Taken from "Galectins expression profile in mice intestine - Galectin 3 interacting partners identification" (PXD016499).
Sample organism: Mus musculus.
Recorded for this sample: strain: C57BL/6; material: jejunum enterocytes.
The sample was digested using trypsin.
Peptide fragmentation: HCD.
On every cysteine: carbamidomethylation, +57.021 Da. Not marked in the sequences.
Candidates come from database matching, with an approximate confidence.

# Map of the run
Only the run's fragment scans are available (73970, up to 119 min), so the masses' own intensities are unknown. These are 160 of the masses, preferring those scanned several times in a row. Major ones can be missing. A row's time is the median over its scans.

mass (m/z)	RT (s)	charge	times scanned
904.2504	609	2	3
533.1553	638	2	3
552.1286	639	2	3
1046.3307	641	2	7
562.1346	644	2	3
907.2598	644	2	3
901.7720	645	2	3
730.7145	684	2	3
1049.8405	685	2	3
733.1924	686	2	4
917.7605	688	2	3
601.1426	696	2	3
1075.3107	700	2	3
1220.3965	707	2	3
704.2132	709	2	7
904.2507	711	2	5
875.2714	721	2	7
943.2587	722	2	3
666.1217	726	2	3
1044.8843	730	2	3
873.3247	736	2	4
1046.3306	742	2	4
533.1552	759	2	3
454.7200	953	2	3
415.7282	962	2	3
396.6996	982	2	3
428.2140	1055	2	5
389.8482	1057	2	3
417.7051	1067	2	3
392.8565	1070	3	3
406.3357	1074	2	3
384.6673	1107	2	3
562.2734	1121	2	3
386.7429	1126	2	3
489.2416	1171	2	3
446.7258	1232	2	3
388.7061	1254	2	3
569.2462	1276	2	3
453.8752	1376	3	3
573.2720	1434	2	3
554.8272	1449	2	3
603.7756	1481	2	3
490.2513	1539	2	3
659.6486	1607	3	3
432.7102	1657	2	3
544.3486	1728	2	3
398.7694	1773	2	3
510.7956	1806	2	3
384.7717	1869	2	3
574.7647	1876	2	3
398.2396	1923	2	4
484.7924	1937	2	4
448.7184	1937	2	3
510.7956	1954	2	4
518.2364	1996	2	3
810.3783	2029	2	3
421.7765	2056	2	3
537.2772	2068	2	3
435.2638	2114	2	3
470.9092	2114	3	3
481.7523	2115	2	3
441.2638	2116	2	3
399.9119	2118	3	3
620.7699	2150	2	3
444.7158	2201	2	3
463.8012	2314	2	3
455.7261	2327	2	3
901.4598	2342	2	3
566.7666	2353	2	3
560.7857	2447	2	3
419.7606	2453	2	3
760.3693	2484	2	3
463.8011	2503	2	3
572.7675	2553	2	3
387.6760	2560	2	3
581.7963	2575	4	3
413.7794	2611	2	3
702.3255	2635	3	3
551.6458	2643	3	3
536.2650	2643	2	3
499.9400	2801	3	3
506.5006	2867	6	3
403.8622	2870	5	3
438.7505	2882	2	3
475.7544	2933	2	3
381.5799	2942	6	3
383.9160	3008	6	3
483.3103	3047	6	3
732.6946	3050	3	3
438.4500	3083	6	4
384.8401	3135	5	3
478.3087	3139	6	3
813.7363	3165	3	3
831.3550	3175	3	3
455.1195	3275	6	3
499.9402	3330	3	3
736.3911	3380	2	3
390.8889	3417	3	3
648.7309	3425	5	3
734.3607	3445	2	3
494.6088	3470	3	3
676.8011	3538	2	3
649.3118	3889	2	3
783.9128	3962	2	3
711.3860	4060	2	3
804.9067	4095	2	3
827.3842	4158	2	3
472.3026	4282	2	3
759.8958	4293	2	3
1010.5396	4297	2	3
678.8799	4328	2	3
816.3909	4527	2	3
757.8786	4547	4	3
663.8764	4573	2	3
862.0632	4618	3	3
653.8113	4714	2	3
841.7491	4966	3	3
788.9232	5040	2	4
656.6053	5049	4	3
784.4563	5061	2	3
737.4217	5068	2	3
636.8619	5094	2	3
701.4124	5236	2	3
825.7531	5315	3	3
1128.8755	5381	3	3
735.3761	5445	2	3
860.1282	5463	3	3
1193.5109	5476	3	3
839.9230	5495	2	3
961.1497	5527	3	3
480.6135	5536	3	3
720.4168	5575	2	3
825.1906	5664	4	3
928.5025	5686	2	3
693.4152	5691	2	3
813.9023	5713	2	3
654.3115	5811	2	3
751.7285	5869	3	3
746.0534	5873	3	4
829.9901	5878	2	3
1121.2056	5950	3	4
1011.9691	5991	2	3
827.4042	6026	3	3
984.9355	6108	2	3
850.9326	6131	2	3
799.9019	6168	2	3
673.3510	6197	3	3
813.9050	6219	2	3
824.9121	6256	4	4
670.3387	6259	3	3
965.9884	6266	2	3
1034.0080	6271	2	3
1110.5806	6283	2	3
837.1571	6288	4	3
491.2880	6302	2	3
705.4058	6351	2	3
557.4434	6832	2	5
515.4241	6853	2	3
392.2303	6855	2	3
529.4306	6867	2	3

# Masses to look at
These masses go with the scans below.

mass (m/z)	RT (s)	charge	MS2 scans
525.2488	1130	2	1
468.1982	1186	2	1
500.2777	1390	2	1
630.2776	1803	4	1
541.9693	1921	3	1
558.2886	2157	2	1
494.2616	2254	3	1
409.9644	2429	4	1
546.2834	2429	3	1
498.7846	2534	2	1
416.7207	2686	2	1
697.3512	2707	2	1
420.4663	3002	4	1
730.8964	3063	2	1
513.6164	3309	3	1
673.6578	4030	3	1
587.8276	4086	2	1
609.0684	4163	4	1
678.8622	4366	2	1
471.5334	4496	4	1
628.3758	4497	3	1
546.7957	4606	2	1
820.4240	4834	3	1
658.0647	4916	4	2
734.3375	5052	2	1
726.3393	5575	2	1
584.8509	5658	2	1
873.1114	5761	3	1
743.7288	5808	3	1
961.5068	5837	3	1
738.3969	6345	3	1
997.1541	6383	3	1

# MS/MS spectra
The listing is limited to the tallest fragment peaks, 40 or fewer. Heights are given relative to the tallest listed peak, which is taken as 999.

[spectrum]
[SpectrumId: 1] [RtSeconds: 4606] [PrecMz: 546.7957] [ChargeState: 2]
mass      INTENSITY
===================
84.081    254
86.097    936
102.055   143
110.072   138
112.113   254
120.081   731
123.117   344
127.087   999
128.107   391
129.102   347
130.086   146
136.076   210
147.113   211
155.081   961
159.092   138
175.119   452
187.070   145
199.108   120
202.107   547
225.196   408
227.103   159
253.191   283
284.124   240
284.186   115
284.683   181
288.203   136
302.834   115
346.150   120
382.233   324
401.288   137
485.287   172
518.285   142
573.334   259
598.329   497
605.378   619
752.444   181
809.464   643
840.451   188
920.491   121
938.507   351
Marked peaks:
- 127.087: a2+
- 155.081: b2+
- 86.097: L/I immonium
- 120.081: F immonium
- 809.464: y7+
- 605.378: y5+
- 175.119: y1+
- 938.507: y8+
- 284.124: b3+
- 752.444: y6+
- 227.103: internal PE
- 187.070: internal EG
- 102.055: E immonium
- 518.285: y9++
- 401.288: y3+
- 288.203: y2+
- 920.491: y8-H2O+
- 199.108: internal PE-CO
Best candidate: GPEGFGFLLR (very high, 99%)

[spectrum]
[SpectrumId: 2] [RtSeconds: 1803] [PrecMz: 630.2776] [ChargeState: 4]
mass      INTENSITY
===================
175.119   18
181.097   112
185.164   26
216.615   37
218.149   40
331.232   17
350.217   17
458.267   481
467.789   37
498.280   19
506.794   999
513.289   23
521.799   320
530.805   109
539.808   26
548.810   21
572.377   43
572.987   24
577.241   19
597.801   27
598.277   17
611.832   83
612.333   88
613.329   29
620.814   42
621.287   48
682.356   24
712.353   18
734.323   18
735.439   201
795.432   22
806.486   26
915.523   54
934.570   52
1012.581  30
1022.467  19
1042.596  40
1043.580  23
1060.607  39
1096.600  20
Marked peaks:
- 185.164: a2+
- 577.241: y18++++
- 350.217: b3+
Best candidate: LVHTYDEHSEQVNCCHFTNK (low, 60%)

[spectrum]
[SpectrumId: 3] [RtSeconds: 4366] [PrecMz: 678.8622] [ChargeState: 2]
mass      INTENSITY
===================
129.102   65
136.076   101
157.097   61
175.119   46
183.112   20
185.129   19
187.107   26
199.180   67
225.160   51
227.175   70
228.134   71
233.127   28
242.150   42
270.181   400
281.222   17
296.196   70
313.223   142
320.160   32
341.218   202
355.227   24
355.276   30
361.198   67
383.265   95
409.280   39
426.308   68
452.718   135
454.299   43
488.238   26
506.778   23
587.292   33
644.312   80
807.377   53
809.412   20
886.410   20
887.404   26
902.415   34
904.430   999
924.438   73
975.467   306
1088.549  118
Marked peaks: -
Best candidate: no confident match
Some peaks fit a peptide that may have been co-isolated: GVILAPYGPEWR (2+, m/z 679.37): b2+ 157.097, y1+ 175.119, b3+ 270.181, y2+ 361.198, b4+ 383.265, b5+ 454.299, y4+ 587.292, y5+ 644.312, y6+ 807.377, y7+ 904.430, y8+ 975.467, y9+ 1088.549

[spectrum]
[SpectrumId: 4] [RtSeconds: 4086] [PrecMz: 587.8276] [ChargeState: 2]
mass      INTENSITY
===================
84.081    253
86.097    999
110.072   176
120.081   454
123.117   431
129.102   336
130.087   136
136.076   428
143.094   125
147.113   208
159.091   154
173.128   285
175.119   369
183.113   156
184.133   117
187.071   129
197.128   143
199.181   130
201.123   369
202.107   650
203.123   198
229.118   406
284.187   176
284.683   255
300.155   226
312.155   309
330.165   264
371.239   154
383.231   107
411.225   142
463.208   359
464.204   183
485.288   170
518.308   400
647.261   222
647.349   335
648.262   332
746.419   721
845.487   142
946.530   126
Marked peaks:
- 86.097: L/I immonium
- 746.419: y6+
- 120.081: F immonium
- 229.118: b2+
- 518.308: y4+
- 175.119: y1+
- 201.123: a2+
- 647.349: y5+
- 312.155: b3-H2O+
- 330.165: b3+
- 371.239: y3+
- 197.128: internal PV
- 411.225: b4-H2O+
- 845.487: y7+
- 946.530: y8+
Best candidate: LDTVVEFPVR (very high, 99%)

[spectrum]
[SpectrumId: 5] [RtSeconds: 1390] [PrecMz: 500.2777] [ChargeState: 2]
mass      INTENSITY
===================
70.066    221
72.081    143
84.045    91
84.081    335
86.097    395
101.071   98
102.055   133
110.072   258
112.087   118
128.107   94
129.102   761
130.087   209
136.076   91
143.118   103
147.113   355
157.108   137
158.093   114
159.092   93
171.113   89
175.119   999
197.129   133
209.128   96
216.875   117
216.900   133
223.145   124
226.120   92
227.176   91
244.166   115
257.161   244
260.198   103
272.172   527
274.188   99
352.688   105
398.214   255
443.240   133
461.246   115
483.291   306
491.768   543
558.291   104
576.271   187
Marked peaks:
- 175.119: y1+
- 491.768: prec-NH3++
- 70.066: P immonium
- 72.081: V immonium
- 157.108: y1-H2O+
- 443.240: y4-H2O+
- 112.087: R-NH3 immonium
- 461.246: y4+
- 158.093: y1-NH3+
- 558.291: y5+
- 101.071: Q immonium
- 159.092: W immonium
- 84.045: Q-NH3 immonium
Best candidate: RVWPASQR (high, 90%)

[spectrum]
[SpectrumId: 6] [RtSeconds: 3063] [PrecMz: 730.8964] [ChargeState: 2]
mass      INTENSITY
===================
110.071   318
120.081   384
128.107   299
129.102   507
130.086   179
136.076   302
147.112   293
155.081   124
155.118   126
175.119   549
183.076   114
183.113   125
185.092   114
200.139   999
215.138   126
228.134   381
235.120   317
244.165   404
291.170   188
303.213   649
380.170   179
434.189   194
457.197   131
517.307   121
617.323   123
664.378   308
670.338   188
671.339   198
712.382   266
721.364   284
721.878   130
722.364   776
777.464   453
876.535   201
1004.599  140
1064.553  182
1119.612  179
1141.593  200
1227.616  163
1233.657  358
Marked peaks:
- 200.139: a2+
- 303.213: y2+
- 175.119: y1+
- 777.464: y6+
- 120.081: F immonium
- 228.134: b2+
- 1233.657: y10+
- 664.378: y5+
- 876.535: y7+
- 1119.612: y9+
- 1004.599: y8+
- 457.197: b4+
- 721.878: prec-H2O++
- 617.323: y10++
- 517.307: y4+
Best candidate: NINDQVLFVDKR (very high, 99%)

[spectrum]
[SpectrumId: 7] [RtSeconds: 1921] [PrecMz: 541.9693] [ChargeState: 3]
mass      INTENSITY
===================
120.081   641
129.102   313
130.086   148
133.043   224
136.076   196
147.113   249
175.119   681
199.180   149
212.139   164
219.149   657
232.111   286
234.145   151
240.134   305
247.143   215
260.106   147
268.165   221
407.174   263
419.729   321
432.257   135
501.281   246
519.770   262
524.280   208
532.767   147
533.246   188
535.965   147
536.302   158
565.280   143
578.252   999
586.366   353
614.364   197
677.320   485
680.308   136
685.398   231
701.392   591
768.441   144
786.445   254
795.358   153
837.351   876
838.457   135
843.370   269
Marked peaks:
- 175.119: y1+
- 701.392: y6+
- 586.366: y5+
- 419.729: y7++
- 519.770: b10++
- 786.445: b8+
- 501.281: b5+
- 685.398: b7+
- 614.364: b6+
- 536.302: prec-H2O+++ iso1
- 535.965: prec-H2O+++
- 768.441: b8-H2O+
- 838.457: y7+
Best candidate: RTAATIATHDLQAVR (very high, 99%)

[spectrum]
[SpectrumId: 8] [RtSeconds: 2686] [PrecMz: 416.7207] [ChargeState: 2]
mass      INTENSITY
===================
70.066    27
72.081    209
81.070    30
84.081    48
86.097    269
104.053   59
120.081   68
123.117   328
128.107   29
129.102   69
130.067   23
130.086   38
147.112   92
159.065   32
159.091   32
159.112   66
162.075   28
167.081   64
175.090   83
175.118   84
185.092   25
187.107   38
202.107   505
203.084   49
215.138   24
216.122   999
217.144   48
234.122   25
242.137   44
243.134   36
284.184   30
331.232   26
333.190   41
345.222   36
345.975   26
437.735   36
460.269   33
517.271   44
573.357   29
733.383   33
Marked peaks:
- 86.097: L/I immonium
- 175.118: y1+
- 175.090: a2+
- 104.053: M immonium
- 203.084: b2+
- 517.271: y5+
- 345.222: y3+
Best candidate: MALGN(deam)GLR (low, 45%)

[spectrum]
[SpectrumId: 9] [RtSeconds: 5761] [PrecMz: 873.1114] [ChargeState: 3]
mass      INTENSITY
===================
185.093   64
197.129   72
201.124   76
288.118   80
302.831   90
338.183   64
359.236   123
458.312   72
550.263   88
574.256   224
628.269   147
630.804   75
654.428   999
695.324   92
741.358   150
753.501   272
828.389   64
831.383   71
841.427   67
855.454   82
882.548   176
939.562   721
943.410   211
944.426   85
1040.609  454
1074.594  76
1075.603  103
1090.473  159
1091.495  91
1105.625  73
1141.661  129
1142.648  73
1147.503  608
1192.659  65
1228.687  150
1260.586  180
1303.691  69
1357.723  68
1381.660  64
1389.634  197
Marked peaks:
- 654.428: y6+
- 939.562: y9+
- 1147.503: b10+
- 1040.609: y10+
- 753.501: y7+
- 574.256: b10++
- 943.410: b8+
- 1389.634: b12+
- 1260.586: b11+
- 882.548: y8+
- 1090.473: b9+
- 1228.687: y12+
- 741.358: b6+
- 628.269: b5+
- 1141.661: y11+
- 359.236: y3+
- 695.324: b12++
- 288.118: internal TGE
- 201.124: internal LS
- 630.804: b11++
- 197.129: internal VP
- 458.312: y4+
- 1357.723: y13+
- 828.389: b7+
Best candidate: (+26)-TFSHELSDFGLESTTGEVPVVAIR (moderate, 75%)

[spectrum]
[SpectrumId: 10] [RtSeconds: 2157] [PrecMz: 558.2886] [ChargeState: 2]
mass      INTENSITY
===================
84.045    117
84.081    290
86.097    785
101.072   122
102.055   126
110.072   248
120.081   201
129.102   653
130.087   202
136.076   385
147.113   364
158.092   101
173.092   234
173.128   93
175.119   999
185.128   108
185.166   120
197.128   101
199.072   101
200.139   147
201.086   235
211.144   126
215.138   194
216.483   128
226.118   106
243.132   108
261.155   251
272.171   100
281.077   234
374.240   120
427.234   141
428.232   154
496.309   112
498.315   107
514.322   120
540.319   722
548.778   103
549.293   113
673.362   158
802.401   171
Marked peaks:
- 175.119: y1+
- 86.097: L/I immonium
- 201.086: b2+
- 173.092: a2+
- 802.401: y6+
- 673.362: y5+
- 102.055: E immonium
- 101.072: Q immonium
- 84.045: E-H2O immonium
- 549.293: prec-H2O++
- 158.092: y1-NH3+
Best candidate: AEIEELQQR (very high, 99%)

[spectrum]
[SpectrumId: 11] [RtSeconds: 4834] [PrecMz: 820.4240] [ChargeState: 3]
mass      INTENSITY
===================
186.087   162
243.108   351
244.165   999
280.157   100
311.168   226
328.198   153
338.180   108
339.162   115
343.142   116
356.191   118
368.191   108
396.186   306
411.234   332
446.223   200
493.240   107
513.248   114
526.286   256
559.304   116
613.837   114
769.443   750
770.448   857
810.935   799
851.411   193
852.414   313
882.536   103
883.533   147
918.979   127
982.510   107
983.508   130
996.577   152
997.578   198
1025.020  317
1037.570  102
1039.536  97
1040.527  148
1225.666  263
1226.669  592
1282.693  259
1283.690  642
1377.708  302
Marked peaks:
- 411.234: b3+
- 1025.020: y18++
- 918.979: y16++
- 559.304: y4+
- 339.162: b6-NH3++
- 280.157: y4++
Best candidate: (+26)-RLDPDAIPSPIQVIEDDRNNR (very low, 20%) or (+26)-RIDPDAIPSPIQVIEDDRNNR (very low, 20%)

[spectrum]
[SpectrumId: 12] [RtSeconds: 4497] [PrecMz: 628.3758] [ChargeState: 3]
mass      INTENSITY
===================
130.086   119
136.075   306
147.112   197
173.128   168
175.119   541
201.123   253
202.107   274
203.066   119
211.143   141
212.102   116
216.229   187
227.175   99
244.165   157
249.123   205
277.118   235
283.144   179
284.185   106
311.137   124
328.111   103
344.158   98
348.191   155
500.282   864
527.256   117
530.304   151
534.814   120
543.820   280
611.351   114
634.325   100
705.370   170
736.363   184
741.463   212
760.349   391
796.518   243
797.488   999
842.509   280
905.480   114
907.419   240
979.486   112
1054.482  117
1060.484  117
Marked peaks:
- 797.488: b7+
- 500.282: y4+
- 175.119: y1+
- 543.820: y9++
- 842.509: y7+
- 201.123: b2+
- 741.463: y6+
- 249.123: internal FT
- 173.128: a2+
- 211.143: internal PL
- 534.814: y9-H2O++
- 611.351: y5-NH3+
Best candidate: ISIRVLDPFTIKPLDR (high, 90%)

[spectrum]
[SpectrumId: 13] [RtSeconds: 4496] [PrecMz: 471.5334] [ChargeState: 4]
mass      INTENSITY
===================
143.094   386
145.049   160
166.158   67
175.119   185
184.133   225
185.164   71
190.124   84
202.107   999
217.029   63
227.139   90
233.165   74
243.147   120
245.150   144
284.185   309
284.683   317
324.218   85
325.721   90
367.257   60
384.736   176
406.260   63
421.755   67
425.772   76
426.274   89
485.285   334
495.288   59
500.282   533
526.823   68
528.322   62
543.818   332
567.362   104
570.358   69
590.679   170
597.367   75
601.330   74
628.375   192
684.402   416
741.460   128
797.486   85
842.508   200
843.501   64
The same neutral mass as scan 12, in a different charge state and at about the same time. The peaks in common include scan 12's b7+, y1+, y4+, y6+, y7+ and y9++.
Marked peaks:
- 500.282: y4+
- 684.402: internal PFTIKP
- 543.818: y9++
- 842.508: y7+
- 628.375: y5+
- 175.119: y1+
- 590.679: y15+++
- 741.460: y6+
- 797.486: b7+
- 601.330: y10++
- 421.755: y7++
- 495.288: y8++
Best candidate: ISIRVLDPFTIKPLDR (very high, 99%)

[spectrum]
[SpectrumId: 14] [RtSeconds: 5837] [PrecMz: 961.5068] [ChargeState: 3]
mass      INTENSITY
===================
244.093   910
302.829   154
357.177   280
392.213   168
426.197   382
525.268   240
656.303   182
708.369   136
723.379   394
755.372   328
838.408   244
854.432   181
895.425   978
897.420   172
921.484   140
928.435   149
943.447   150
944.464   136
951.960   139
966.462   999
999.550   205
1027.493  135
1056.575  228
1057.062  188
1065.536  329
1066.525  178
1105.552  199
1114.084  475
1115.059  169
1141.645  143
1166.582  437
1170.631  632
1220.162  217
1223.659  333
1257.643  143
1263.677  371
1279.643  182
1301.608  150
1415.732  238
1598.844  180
Marked peaks:
- 244.093: b2+
- 1170.631: y23++
- 1114.084: y22++
- 426.197: b4-H2O+
- 1263.677: y25++
- 357.177: b3+
- 525.268: b5-H2O+
- 1415.732: y14+
- 1056.575: y21++
- 1220.162: y24++
- 999.550: y20++
- 1105.552: y22-NH3++
- 392.213: y4+
- 708.369: y14++
Best candidate: DQLSVLDNGVDIVVGTPGRLDDLVSTGK (high, 90%)

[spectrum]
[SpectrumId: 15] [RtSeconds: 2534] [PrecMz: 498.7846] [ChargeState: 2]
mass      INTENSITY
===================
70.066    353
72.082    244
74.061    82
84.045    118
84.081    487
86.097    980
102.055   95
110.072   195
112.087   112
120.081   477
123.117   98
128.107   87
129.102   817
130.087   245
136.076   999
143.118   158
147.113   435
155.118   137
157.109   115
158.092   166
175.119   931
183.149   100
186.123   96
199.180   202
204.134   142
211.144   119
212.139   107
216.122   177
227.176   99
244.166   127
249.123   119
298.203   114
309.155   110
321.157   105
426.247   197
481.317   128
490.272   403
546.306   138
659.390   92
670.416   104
Marked peaks:
- 136.076: Y immonium
- 86.097: L/I immonium
- 175.119: y1+
- 120.081: F immonium
- 490.272: prec-NH3++
- 158.092: y1-NH3+
- 546.306: b4+
- 84.045: E-H2O immonium
- 157.109: y1-H2O+
- 112.087: R-NH3 immonium
- 321.157: y2-NH3+
- 102.055: E immonium
- 659.390: b5+
Best candidate: RFIELYR (very high, 98%)

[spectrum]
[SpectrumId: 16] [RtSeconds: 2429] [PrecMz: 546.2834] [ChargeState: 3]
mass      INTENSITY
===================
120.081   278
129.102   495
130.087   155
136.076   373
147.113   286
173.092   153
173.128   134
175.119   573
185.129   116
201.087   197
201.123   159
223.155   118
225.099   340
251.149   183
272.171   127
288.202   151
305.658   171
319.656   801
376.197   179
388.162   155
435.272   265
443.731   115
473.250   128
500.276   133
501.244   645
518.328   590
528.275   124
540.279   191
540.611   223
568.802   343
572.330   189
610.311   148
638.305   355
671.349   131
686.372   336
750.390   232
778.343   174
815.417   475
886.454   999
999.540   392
Marked peaks:
- 886.454: y7+
- 319.656: b5++
- 501.244: b4+
- 175.119: y1+
- 815.417: y6+
- 999.540: y8+
- 136.076: Y immonium
- 638.305: b5+
- 568.802: y9++
- 225.099: b2+
- 686.372: y5+
- 120.081: F immonium
- 435.272: y3+
- 750.390: y12++
- 540.611: prec-NH3+++
- 201.087: internal AE
- 540.279: prec-H2O+++
- 572.330: y4+
- 251.149: internal LH
- 376.197: b6++
- 388.162: b3+
- 173.092: internal AE-CO
- 288.202: y2+
- 610.311: a5+
- 500.276: y8++
- 473.250: a4+
- 223.155: internal LH-CO
- 185.129: internal LA
- 443.731: y7++
Best candidate: HSYLHLAENHFIR (very high, 99%)

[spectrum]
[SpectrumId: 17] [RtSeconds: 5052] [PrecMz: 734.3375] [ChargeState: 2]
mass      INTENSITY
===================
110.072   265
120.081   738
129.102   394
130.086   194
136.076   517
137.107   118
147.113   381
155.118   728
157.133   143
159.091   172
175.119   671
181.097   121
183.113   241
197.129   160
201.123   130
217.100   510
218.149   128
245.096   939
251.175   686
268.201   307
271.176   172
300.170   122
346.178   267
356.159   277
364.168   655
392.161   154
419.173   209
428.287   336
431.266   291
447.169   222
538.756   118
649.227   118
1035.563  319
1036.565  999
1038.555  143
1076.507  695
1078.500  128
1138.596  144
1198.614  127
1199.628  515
Marked peaks:
- 245.096: b2+
- 120.081: F immonium
- 1076.507: y9+
- 364.168: a3+
- 217.100: a2+
- 129.102: y1-H2O+
- 147.113: y1+
- 428.287: y4+
- 130.086: y1-NH3+
- 392.161: b3+
- 181.097: b2-CH4SO+
- 538.756: y9++
- 649.227: internal PCFDE
Best candidate: (+26)-M(ox)AFPCFDEPALK (very low, 35%)

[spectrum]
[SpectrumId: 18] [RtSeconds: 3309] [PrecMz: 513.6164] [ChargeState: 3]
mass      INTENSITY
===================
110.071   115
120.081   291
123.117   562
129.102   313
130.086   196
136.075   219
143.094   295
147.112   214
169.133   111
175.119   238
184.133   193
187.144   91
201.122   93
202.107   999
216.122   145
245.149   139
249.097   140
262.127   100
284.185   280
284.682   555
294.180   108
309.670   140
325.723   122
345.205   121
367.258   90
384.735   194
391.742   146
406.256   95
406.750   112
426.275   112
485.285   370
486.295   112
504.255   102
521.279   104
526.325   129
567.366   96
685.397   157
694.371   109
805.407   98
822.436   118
Marked peaks:
- 129.102: y1-H2O+
- 120.081: F immonium
- 147.112: y1+
- 130.086: y1-NH3+
- 309.670: b5++
- 822.436: y7+
- 110.071: H immonium
- 694.371: y6+
- 294.180: y2+
- 521.279: b4+
- 504.255: b4-NH3+
- 805.407: y7-NH3+
Best candidate: (ac)-KHVNPVQALSEFK (low, 50%)

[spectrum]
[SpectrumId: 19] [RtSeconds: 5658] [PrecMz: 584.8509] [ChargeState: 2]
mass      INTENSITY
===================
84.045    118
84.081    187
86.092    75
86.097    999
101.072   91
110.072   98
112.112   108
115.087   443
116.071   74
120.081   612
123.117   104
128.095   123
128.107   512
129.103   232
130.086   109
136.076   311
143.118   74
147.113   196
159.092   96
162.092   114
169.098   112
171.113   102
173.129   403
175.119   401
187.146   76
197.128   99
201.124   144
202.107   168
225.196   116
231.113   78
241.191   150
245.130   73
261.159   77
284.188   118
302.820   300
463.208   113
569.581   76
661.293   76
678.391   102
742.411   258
Marked peaks: -
Best candidate: no peptide assigned

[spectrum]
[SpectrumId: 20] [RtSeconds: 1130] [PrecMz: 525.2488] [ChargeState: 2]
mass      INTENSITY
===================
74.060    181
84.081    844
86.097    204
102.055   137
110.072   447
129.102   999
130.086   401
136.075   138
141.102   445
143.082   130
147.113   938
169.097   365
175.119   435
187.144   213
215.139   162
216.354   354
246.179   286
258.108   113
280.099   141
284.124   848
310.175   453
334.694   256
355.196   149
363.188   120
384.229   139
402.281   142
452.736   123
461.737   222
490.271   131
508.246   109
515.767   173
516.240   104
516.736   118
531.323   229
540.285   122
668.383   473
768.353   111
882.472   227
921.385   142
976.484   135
Marked peaks:
- 129.102: y1-H2O+
- 147.113: y1+
- 84.081: K-NH3 immonium
- 130.086: y1-NH3+
- 921.385: y7+
- 102.055: E immonium
- 363.188: y3+
- 516.736: prec-NH3++
- 516.240: prec-H2O++
Best candidate: KDQEWSEK (high, 90%)

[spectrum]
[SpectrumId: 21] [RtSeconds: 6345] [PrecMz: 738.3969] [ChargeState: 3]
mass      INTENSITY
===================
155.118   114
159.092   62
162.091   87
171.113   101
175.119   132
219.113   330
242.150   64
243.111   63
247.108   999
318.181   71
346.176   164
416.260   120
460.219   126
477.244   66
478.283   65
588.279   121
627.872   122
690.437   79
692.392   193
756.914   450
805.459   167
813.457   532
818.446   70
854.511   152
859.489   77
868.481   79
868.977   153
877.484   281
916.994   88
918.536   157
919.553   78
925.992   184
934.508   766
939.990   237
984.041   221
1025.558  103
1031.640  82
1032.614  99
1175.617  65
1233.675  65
Marked peaks:
- 247.108: b2+
- 934.508: y16++
- 813.457: y14++
- 756.914: y13++
- 219.113: a2+
- 877.484: y15++
- 984.041: y17++
- 692.392: y12++
- 346.176: b3+
- 868.977: y15-NH3++
- 854.511: y8+
- 175.119: y1+
- 460.219: b4+
- 627.872: y11++
- 588.279: b5+
- 416.260: y4+
- 171.113: internal GL
- 162.091: a1+
- 868.481: y15-H2O++
- 318.181: a3+
- 242.150: internal QL
- 243.111: internal NQ
Best candidate: (+26)-YGVNQLEEMLRPLVEAGLR (high, 85%)

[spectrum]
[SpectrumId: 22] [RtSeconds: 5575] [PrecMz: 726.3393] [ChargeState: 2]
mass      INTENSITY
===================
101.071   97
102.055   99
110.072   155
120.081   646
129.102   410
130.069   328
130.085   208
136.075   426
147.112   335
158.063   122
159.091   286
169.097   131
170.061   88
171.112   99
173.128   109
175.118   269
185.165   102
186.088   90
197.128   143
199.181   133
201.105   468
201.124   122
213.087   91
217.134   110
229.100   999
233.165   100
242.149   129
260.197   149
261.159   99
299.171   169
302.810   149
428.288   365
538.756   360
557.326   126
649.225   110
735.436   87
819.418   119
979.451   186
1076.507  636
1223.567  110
Marked peaks:
- 229.100: b2+
- 120.081: F immonium
- 1076.507: y9+
- 201.105: a2+
- 129.102: y1-H2O+
- 428.288: y4+
- 538.756: y9++
- 147.112: y1+
- 130.069: a1+
- 130.085: y1-NH3+
- 979.451: y8+
- 260.197: y2+
- 169.097: internal PA
- 557.326: y5+
- 158.063: b1+
- 819.418: y7+
- 1223.567: y10+
- 649.225: internal PCFDE
- 102.055: E immonium
Best candidate: (+26)-MAFPCFDEPALK (high, 85%)

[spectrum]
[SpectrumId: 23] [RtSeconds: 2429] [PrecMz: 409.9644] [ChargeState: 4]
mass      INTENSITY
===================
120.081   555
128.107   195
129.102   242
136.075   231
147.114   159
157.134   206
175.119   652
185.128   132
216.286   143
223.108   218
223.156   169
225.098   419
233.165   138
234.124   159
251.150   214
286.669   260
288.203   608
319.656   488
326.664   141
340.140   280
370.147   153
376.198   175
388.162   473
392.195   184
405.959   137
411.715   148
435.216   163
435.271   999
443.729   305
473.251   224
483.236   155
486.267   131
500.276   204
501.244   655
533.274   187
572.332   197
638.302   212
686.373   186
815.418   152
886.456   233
Same neutral mass as scan 16, in a different charge state and at about the same time. The peaks in common include scan 16's y2+, y3+, y4+, y5+, y6+, y7+, y7++ and y8++.
Marked peaks:
- 435.271: y3+
- 501.244: b4+
- 175.119: y1+
- 288.203: y2+
- 120.081: F immonium
- 319.656: b5++
- 388.162: b3+
- 225.098: b2+
- 443.729: y7++
- 286.669: y4++
- 886.456: y7+
- 136.075: Y immonium
- 473.251: a4+
- 251.150: internal LH
- 638.302: b5+
- 157.134: internal LA-CO
- 500.276: y8++
- 572.332: y4+
- 686.373: y5+
- 376.198: b6++
- 223.156: internal LH-CO
- 435.216: y7-NH3++
- 483.236: b4-H2O+
- 370.147: b3-H2O+
- 815.418: y6+
- 411.715: b7++
- 185.128: internal LA
Best candidate: HSYLHLAENHFIR (very high, 99%)

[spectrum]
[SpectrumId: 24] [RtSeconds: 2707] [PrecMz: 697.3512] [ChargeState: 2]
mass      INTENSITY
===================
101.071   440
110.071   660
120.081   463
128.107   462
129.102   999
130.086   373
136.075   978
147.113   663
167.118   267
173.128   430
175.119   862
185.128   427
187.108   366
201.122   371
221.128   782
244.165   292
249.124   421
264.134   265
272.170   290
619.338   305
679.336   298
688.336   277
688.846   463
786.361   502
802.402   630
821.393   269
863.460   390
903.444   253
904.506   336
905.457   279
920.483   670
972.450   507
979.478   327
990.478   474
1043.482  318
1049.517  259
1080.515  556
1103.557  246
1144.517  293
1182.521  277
Marked peaks:
- 129.102: y1-H2O+
- 920.483: y9+
- 147.113: y1+
- 120.081: F immonium
- 863.460: y8+
- 130.086: y1-NH3+
- 187.108: b2+
- 619.338: y6+
- 688.336: prec-H2O++
- 1049.517: y10+
- 903.444: y9-NH3+
Best candidate: VSGTEGPFGTSNIK (high, 90%)

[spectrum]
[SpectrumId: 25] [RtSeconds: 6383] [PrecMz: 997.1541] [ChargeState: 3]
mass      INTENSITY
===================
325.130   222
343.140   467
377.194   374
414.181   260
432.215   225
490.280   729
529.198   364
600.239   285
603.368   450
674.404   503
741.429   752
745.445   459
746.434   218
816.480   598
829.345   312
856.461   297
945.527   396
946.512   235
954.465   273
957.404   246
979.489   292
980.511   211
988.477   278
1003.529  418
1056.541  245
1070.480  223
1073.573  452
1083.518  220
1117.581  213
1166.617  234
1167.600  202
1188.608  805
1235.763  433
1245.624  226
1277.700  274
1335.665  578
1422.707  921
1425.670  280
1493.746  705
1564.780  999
Marked peaks:
- 1564.780: y15+
- 1422.707: y13+
- 1188.608: y11+
- 490.280: y4+
- 1493.746: y14+
- 816.480: y8+
- 1335.665: y12+
- 674.404: y6+
- 343.140: b2+
- 745.445: y7+
- 1073.573: y10+
- 603.368: y5+
- 945.527: y9+
- 377.194: y3+
- 529.198: b4+
- 829.345: b7+
- 600.239: b5+
- 1425.670: b12+
- 414.181: b3+
- 957.404: b8+
- 1056.541: y10-NH3+
- 1070.480: b9+
- 325.130: b2-H2O+
Best candidate: (ac)-NWADAQTQIQNIAASFDQEAAAILMAR (high, 85%)

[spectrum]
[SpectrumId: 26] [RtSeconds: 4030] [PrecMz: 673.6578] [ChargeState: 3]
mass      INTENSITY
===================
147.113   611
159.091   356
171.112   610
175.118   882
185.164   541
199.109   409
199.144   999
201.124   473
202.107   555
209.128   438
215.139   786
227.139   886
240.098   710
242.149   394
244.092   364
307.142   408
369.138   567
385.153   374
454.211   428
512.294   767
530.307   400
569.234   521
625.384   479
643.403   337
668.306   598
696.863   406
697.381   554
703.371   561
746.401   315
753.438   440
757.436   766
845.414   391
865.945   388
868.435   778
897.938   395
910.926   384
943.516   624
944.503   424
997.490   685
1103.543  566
Marked peaks:
- 868.435: y7+
- 147.113: y1+
- 171.112: a2+
- 668.306: y5+
- 569.234: y4+
- 454.211: y3+
- 199.109: b2+
- 307.142: y2+
- 845.414: y14++
- 910.926: y15++
Best candidate: TPMTSQKTFESLVDFCK (very high, 99%)
Probable second peptide in the scan: EICWNLQNIR (2+, m/z 673.34): y1+ 175.118, y4+ 530.307, y6+ 757.436, y7+ 943.516, y8+ 1103.543

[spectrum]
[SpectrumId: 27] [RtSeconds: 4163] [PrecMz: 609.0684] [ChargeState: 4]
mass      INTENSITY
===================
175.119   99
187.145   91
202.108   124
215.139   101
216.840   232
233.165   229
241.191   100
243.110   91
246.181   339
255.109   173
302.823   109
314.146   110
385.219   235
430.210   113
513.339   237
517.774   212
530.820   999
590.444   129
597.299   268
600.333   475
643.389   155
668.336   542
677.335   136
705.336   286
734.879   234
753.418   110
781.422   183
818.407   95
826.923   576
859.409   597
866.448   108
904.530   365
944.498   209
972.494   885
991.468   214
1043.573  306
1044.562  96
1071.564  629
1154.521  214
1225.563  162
Marked peaks:
- 826.923: y14++
- 668.336: b6+
- 597.299: b5+
- 385.219: b3+
- 734.879: y12++
- 781.422: b7+
- 202.108: y3++
- 175.119: y1+
- 818.407: y14-NH3++
Best candidate: RLDPDAIPSPIQVIEDDRNNR (low, 45%) or RIDPDAIPSPIQVIEDDRNNR (low, 45%)

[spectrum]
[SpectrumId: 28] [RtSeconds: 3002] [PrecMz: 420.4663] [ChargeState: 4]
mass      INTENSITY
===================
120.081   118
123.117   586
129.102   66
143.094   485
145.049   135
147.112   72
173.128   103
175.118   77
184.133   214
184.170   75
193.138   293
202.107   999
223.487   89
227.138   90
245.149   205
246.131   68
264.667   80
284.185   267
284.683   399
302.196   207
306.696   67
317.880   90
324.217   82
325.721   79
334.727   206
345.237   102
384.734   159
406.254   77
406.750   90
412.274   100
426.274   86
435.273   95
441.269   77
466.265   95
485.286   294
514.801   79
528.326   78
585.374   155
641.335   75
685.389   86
Marked peaks: -
Best candidate: none found

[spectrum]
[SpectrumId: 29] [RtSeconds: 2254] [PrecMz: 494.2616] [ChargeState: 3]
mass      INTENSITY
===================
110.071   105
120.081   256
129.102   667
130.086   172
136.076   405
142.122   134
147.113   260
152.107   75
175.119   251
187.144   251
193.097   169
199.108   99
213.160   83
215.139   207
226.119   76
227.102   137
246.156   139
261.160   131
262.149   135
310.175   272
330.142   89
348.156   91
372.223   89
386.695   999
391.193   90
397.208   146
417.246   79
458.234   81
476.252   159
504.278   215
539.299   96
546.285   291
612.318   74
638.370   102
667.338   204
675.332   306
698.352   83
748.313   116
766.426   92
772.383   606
Marked peaks:
- 136.076: Y immonium
- 175.119: y1+
- 504.278: y4+
- 667.338: y5+
- 262.149: y2+
- 391.193: y3+
- 458.234: b4+
- 612.318: y10++
Best candidate: KEAELDKYLESR (very high, 99%)

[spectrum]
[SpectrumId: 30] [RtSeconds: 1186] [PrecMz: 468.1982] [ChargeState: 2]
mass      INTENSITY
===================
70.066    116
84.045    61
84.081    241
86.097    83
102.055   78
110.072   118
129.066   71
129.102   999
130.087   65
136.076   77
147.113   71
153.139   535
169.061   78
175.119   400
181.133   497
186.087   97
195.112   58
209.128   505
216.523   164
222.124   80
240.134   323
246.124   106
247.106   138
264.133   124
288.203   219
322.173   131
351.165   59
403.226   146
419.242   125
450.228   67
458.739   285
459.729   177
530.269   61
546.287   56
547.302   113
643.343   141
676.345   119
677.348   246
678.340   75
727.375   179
Marked peaks:
- 175.119: y1+
- 186.087: b2+
- 169.061: b2-NH3+
- 102.055: E immonium
- 84.045: E-H2O immonium
Best candidate: GQEDEMAR (high, 90%)

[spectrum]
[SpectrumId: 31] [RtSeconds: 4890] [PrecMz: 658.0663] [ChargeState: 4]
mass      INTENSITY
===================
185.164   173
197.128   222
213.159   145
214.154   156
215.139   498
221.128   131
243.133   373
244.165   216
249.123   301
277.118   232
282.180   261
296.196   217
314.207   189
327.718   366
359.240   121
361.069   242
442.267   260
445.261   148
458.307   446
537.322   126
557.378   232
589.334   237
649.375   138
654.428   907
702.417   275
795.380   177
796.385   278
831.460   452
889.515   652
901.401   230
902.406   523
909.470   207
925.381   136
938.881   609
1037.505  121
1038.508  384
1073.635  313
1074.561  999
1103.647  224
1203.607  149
Marked peaks:
- 654.428: y6+
- 938.881: b17++
- 458.307: y4+
- 327.718: y6++
- 249.123: b2+
- 557.378: y5+
- 296.196: internal VPV
- 221.128: a2+
- 359.240: y3+
Best candidate: TFSHELSDFGLESTTGEVPVVAIR and a calcium ion in place of two protons (+37.947 Da), position not fixed by the fragments (low, 40%)

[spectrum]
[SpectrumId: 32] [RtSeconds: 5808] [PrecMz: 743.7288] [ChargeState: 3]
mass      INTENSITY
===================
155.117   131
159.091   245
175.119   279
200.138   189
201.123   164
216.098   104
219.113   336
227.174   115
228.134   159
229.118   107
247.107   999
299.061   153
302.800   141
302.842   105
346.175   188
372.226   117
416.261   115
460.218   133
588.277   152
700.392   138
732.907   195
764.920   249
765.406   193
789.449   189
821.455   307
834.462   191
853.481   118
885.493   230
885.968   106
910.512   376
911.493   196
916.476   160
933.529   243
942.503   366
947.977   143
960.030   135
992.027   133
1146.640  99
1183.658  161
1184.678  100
Marked peaks:
- 247.107: b2+
- 942.503: y16++
- 219.113: a2+
- 821.455: y14++
- 175.119: y1+
- 764.920: y13++
- 885.493: y15++
- 732.907: y13-CH4SO++
- 789.449: y14-CH4SO++
- 346.175: b3+
- 201.123: internal VE-CO
- 588.277: b5+
- 700.392: y12++
- 992.027: y17++
- 460.218: b4+
- 853.481: y15-CH4SO++
- 416.261: y4+
- 229.118: internal VE
Best candidate: (+26)-YGVNQLEEM(ox)LRPLVEAGLR (very low, 30%) or (+26)-YGVNQLEEMLRP(ox)LVEAGLR (very low, 5%)

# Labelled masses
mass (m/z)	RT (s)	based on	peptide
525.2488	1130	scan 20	KDQEWSEK
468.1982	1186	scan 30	GQEDEMAR
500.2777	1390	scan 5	RVWPASQR
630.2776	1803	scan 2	LVHTYDEHSEQVNCCHFTNK (uncertain)
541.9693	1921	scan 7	RTAATIATHDLQAVR
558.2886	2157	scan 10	AEIEELQQR
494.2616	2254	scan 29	KEAELDKYLESR
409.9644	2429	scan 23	HSYLHLAENHFIR
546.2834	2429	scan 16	HSYLHLAENHFIR
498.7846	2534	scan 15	RFIELYR
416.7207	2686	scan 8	MALGN(deam)GLR (only a guess)
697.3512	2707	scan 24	VSGTEGPFGTSNIK
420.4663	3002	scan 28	unlabelled
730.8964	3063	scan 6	NINDQVLFVDKR
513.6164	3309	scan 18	(ac)-KHVNPVQALSEFK (uncertain)
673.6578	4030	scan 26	TPMTSQKTFESLVDFCK
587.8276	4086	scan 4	LDTVVEFPVR
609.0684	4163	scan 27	RLDPDAIPSPIQVIEDDRNNR (I or L uncertain)
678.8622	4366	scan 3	unlabelled
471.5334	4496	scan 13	ISIRVLDPFTIKPLDR
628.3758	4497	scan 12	ISIRVLDPFTIKPLDR
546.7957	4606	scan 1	GPEGFGFLLR
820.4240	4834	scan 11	(+26)-RLDPDAIPSPIQVIEDDRNNR (only a guess)
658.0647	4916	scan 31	TFSHELSDFGLESTTGEVPVVAIR with a calcium ion in place of two protons (+37.947 Da); the site is not settled (only a guess)
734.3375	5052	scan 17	(+26)-M(ox)AFPCFDEPALK (only a guess)
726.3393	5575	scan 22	(+26)-MAFPCFDEPALK
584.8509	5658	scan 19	unlabelled
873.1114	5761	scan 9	(+26)-TFSHELSDFGLESTTGEVPVVAIR (uncertain)
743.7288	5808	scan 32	(+26)-YGVNQLEEM(ox)LRPLVEAGLR (only a guess)
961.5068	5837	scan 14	DQLSVLDNGVDIVVGTPGRLDDLVSTGK
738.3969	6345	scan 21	(+26)-YGVNQLEEMLRPLVEAGLR
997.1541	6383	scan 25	(ac)-NWADAQTQIQNIAASFDQEAAAILMAR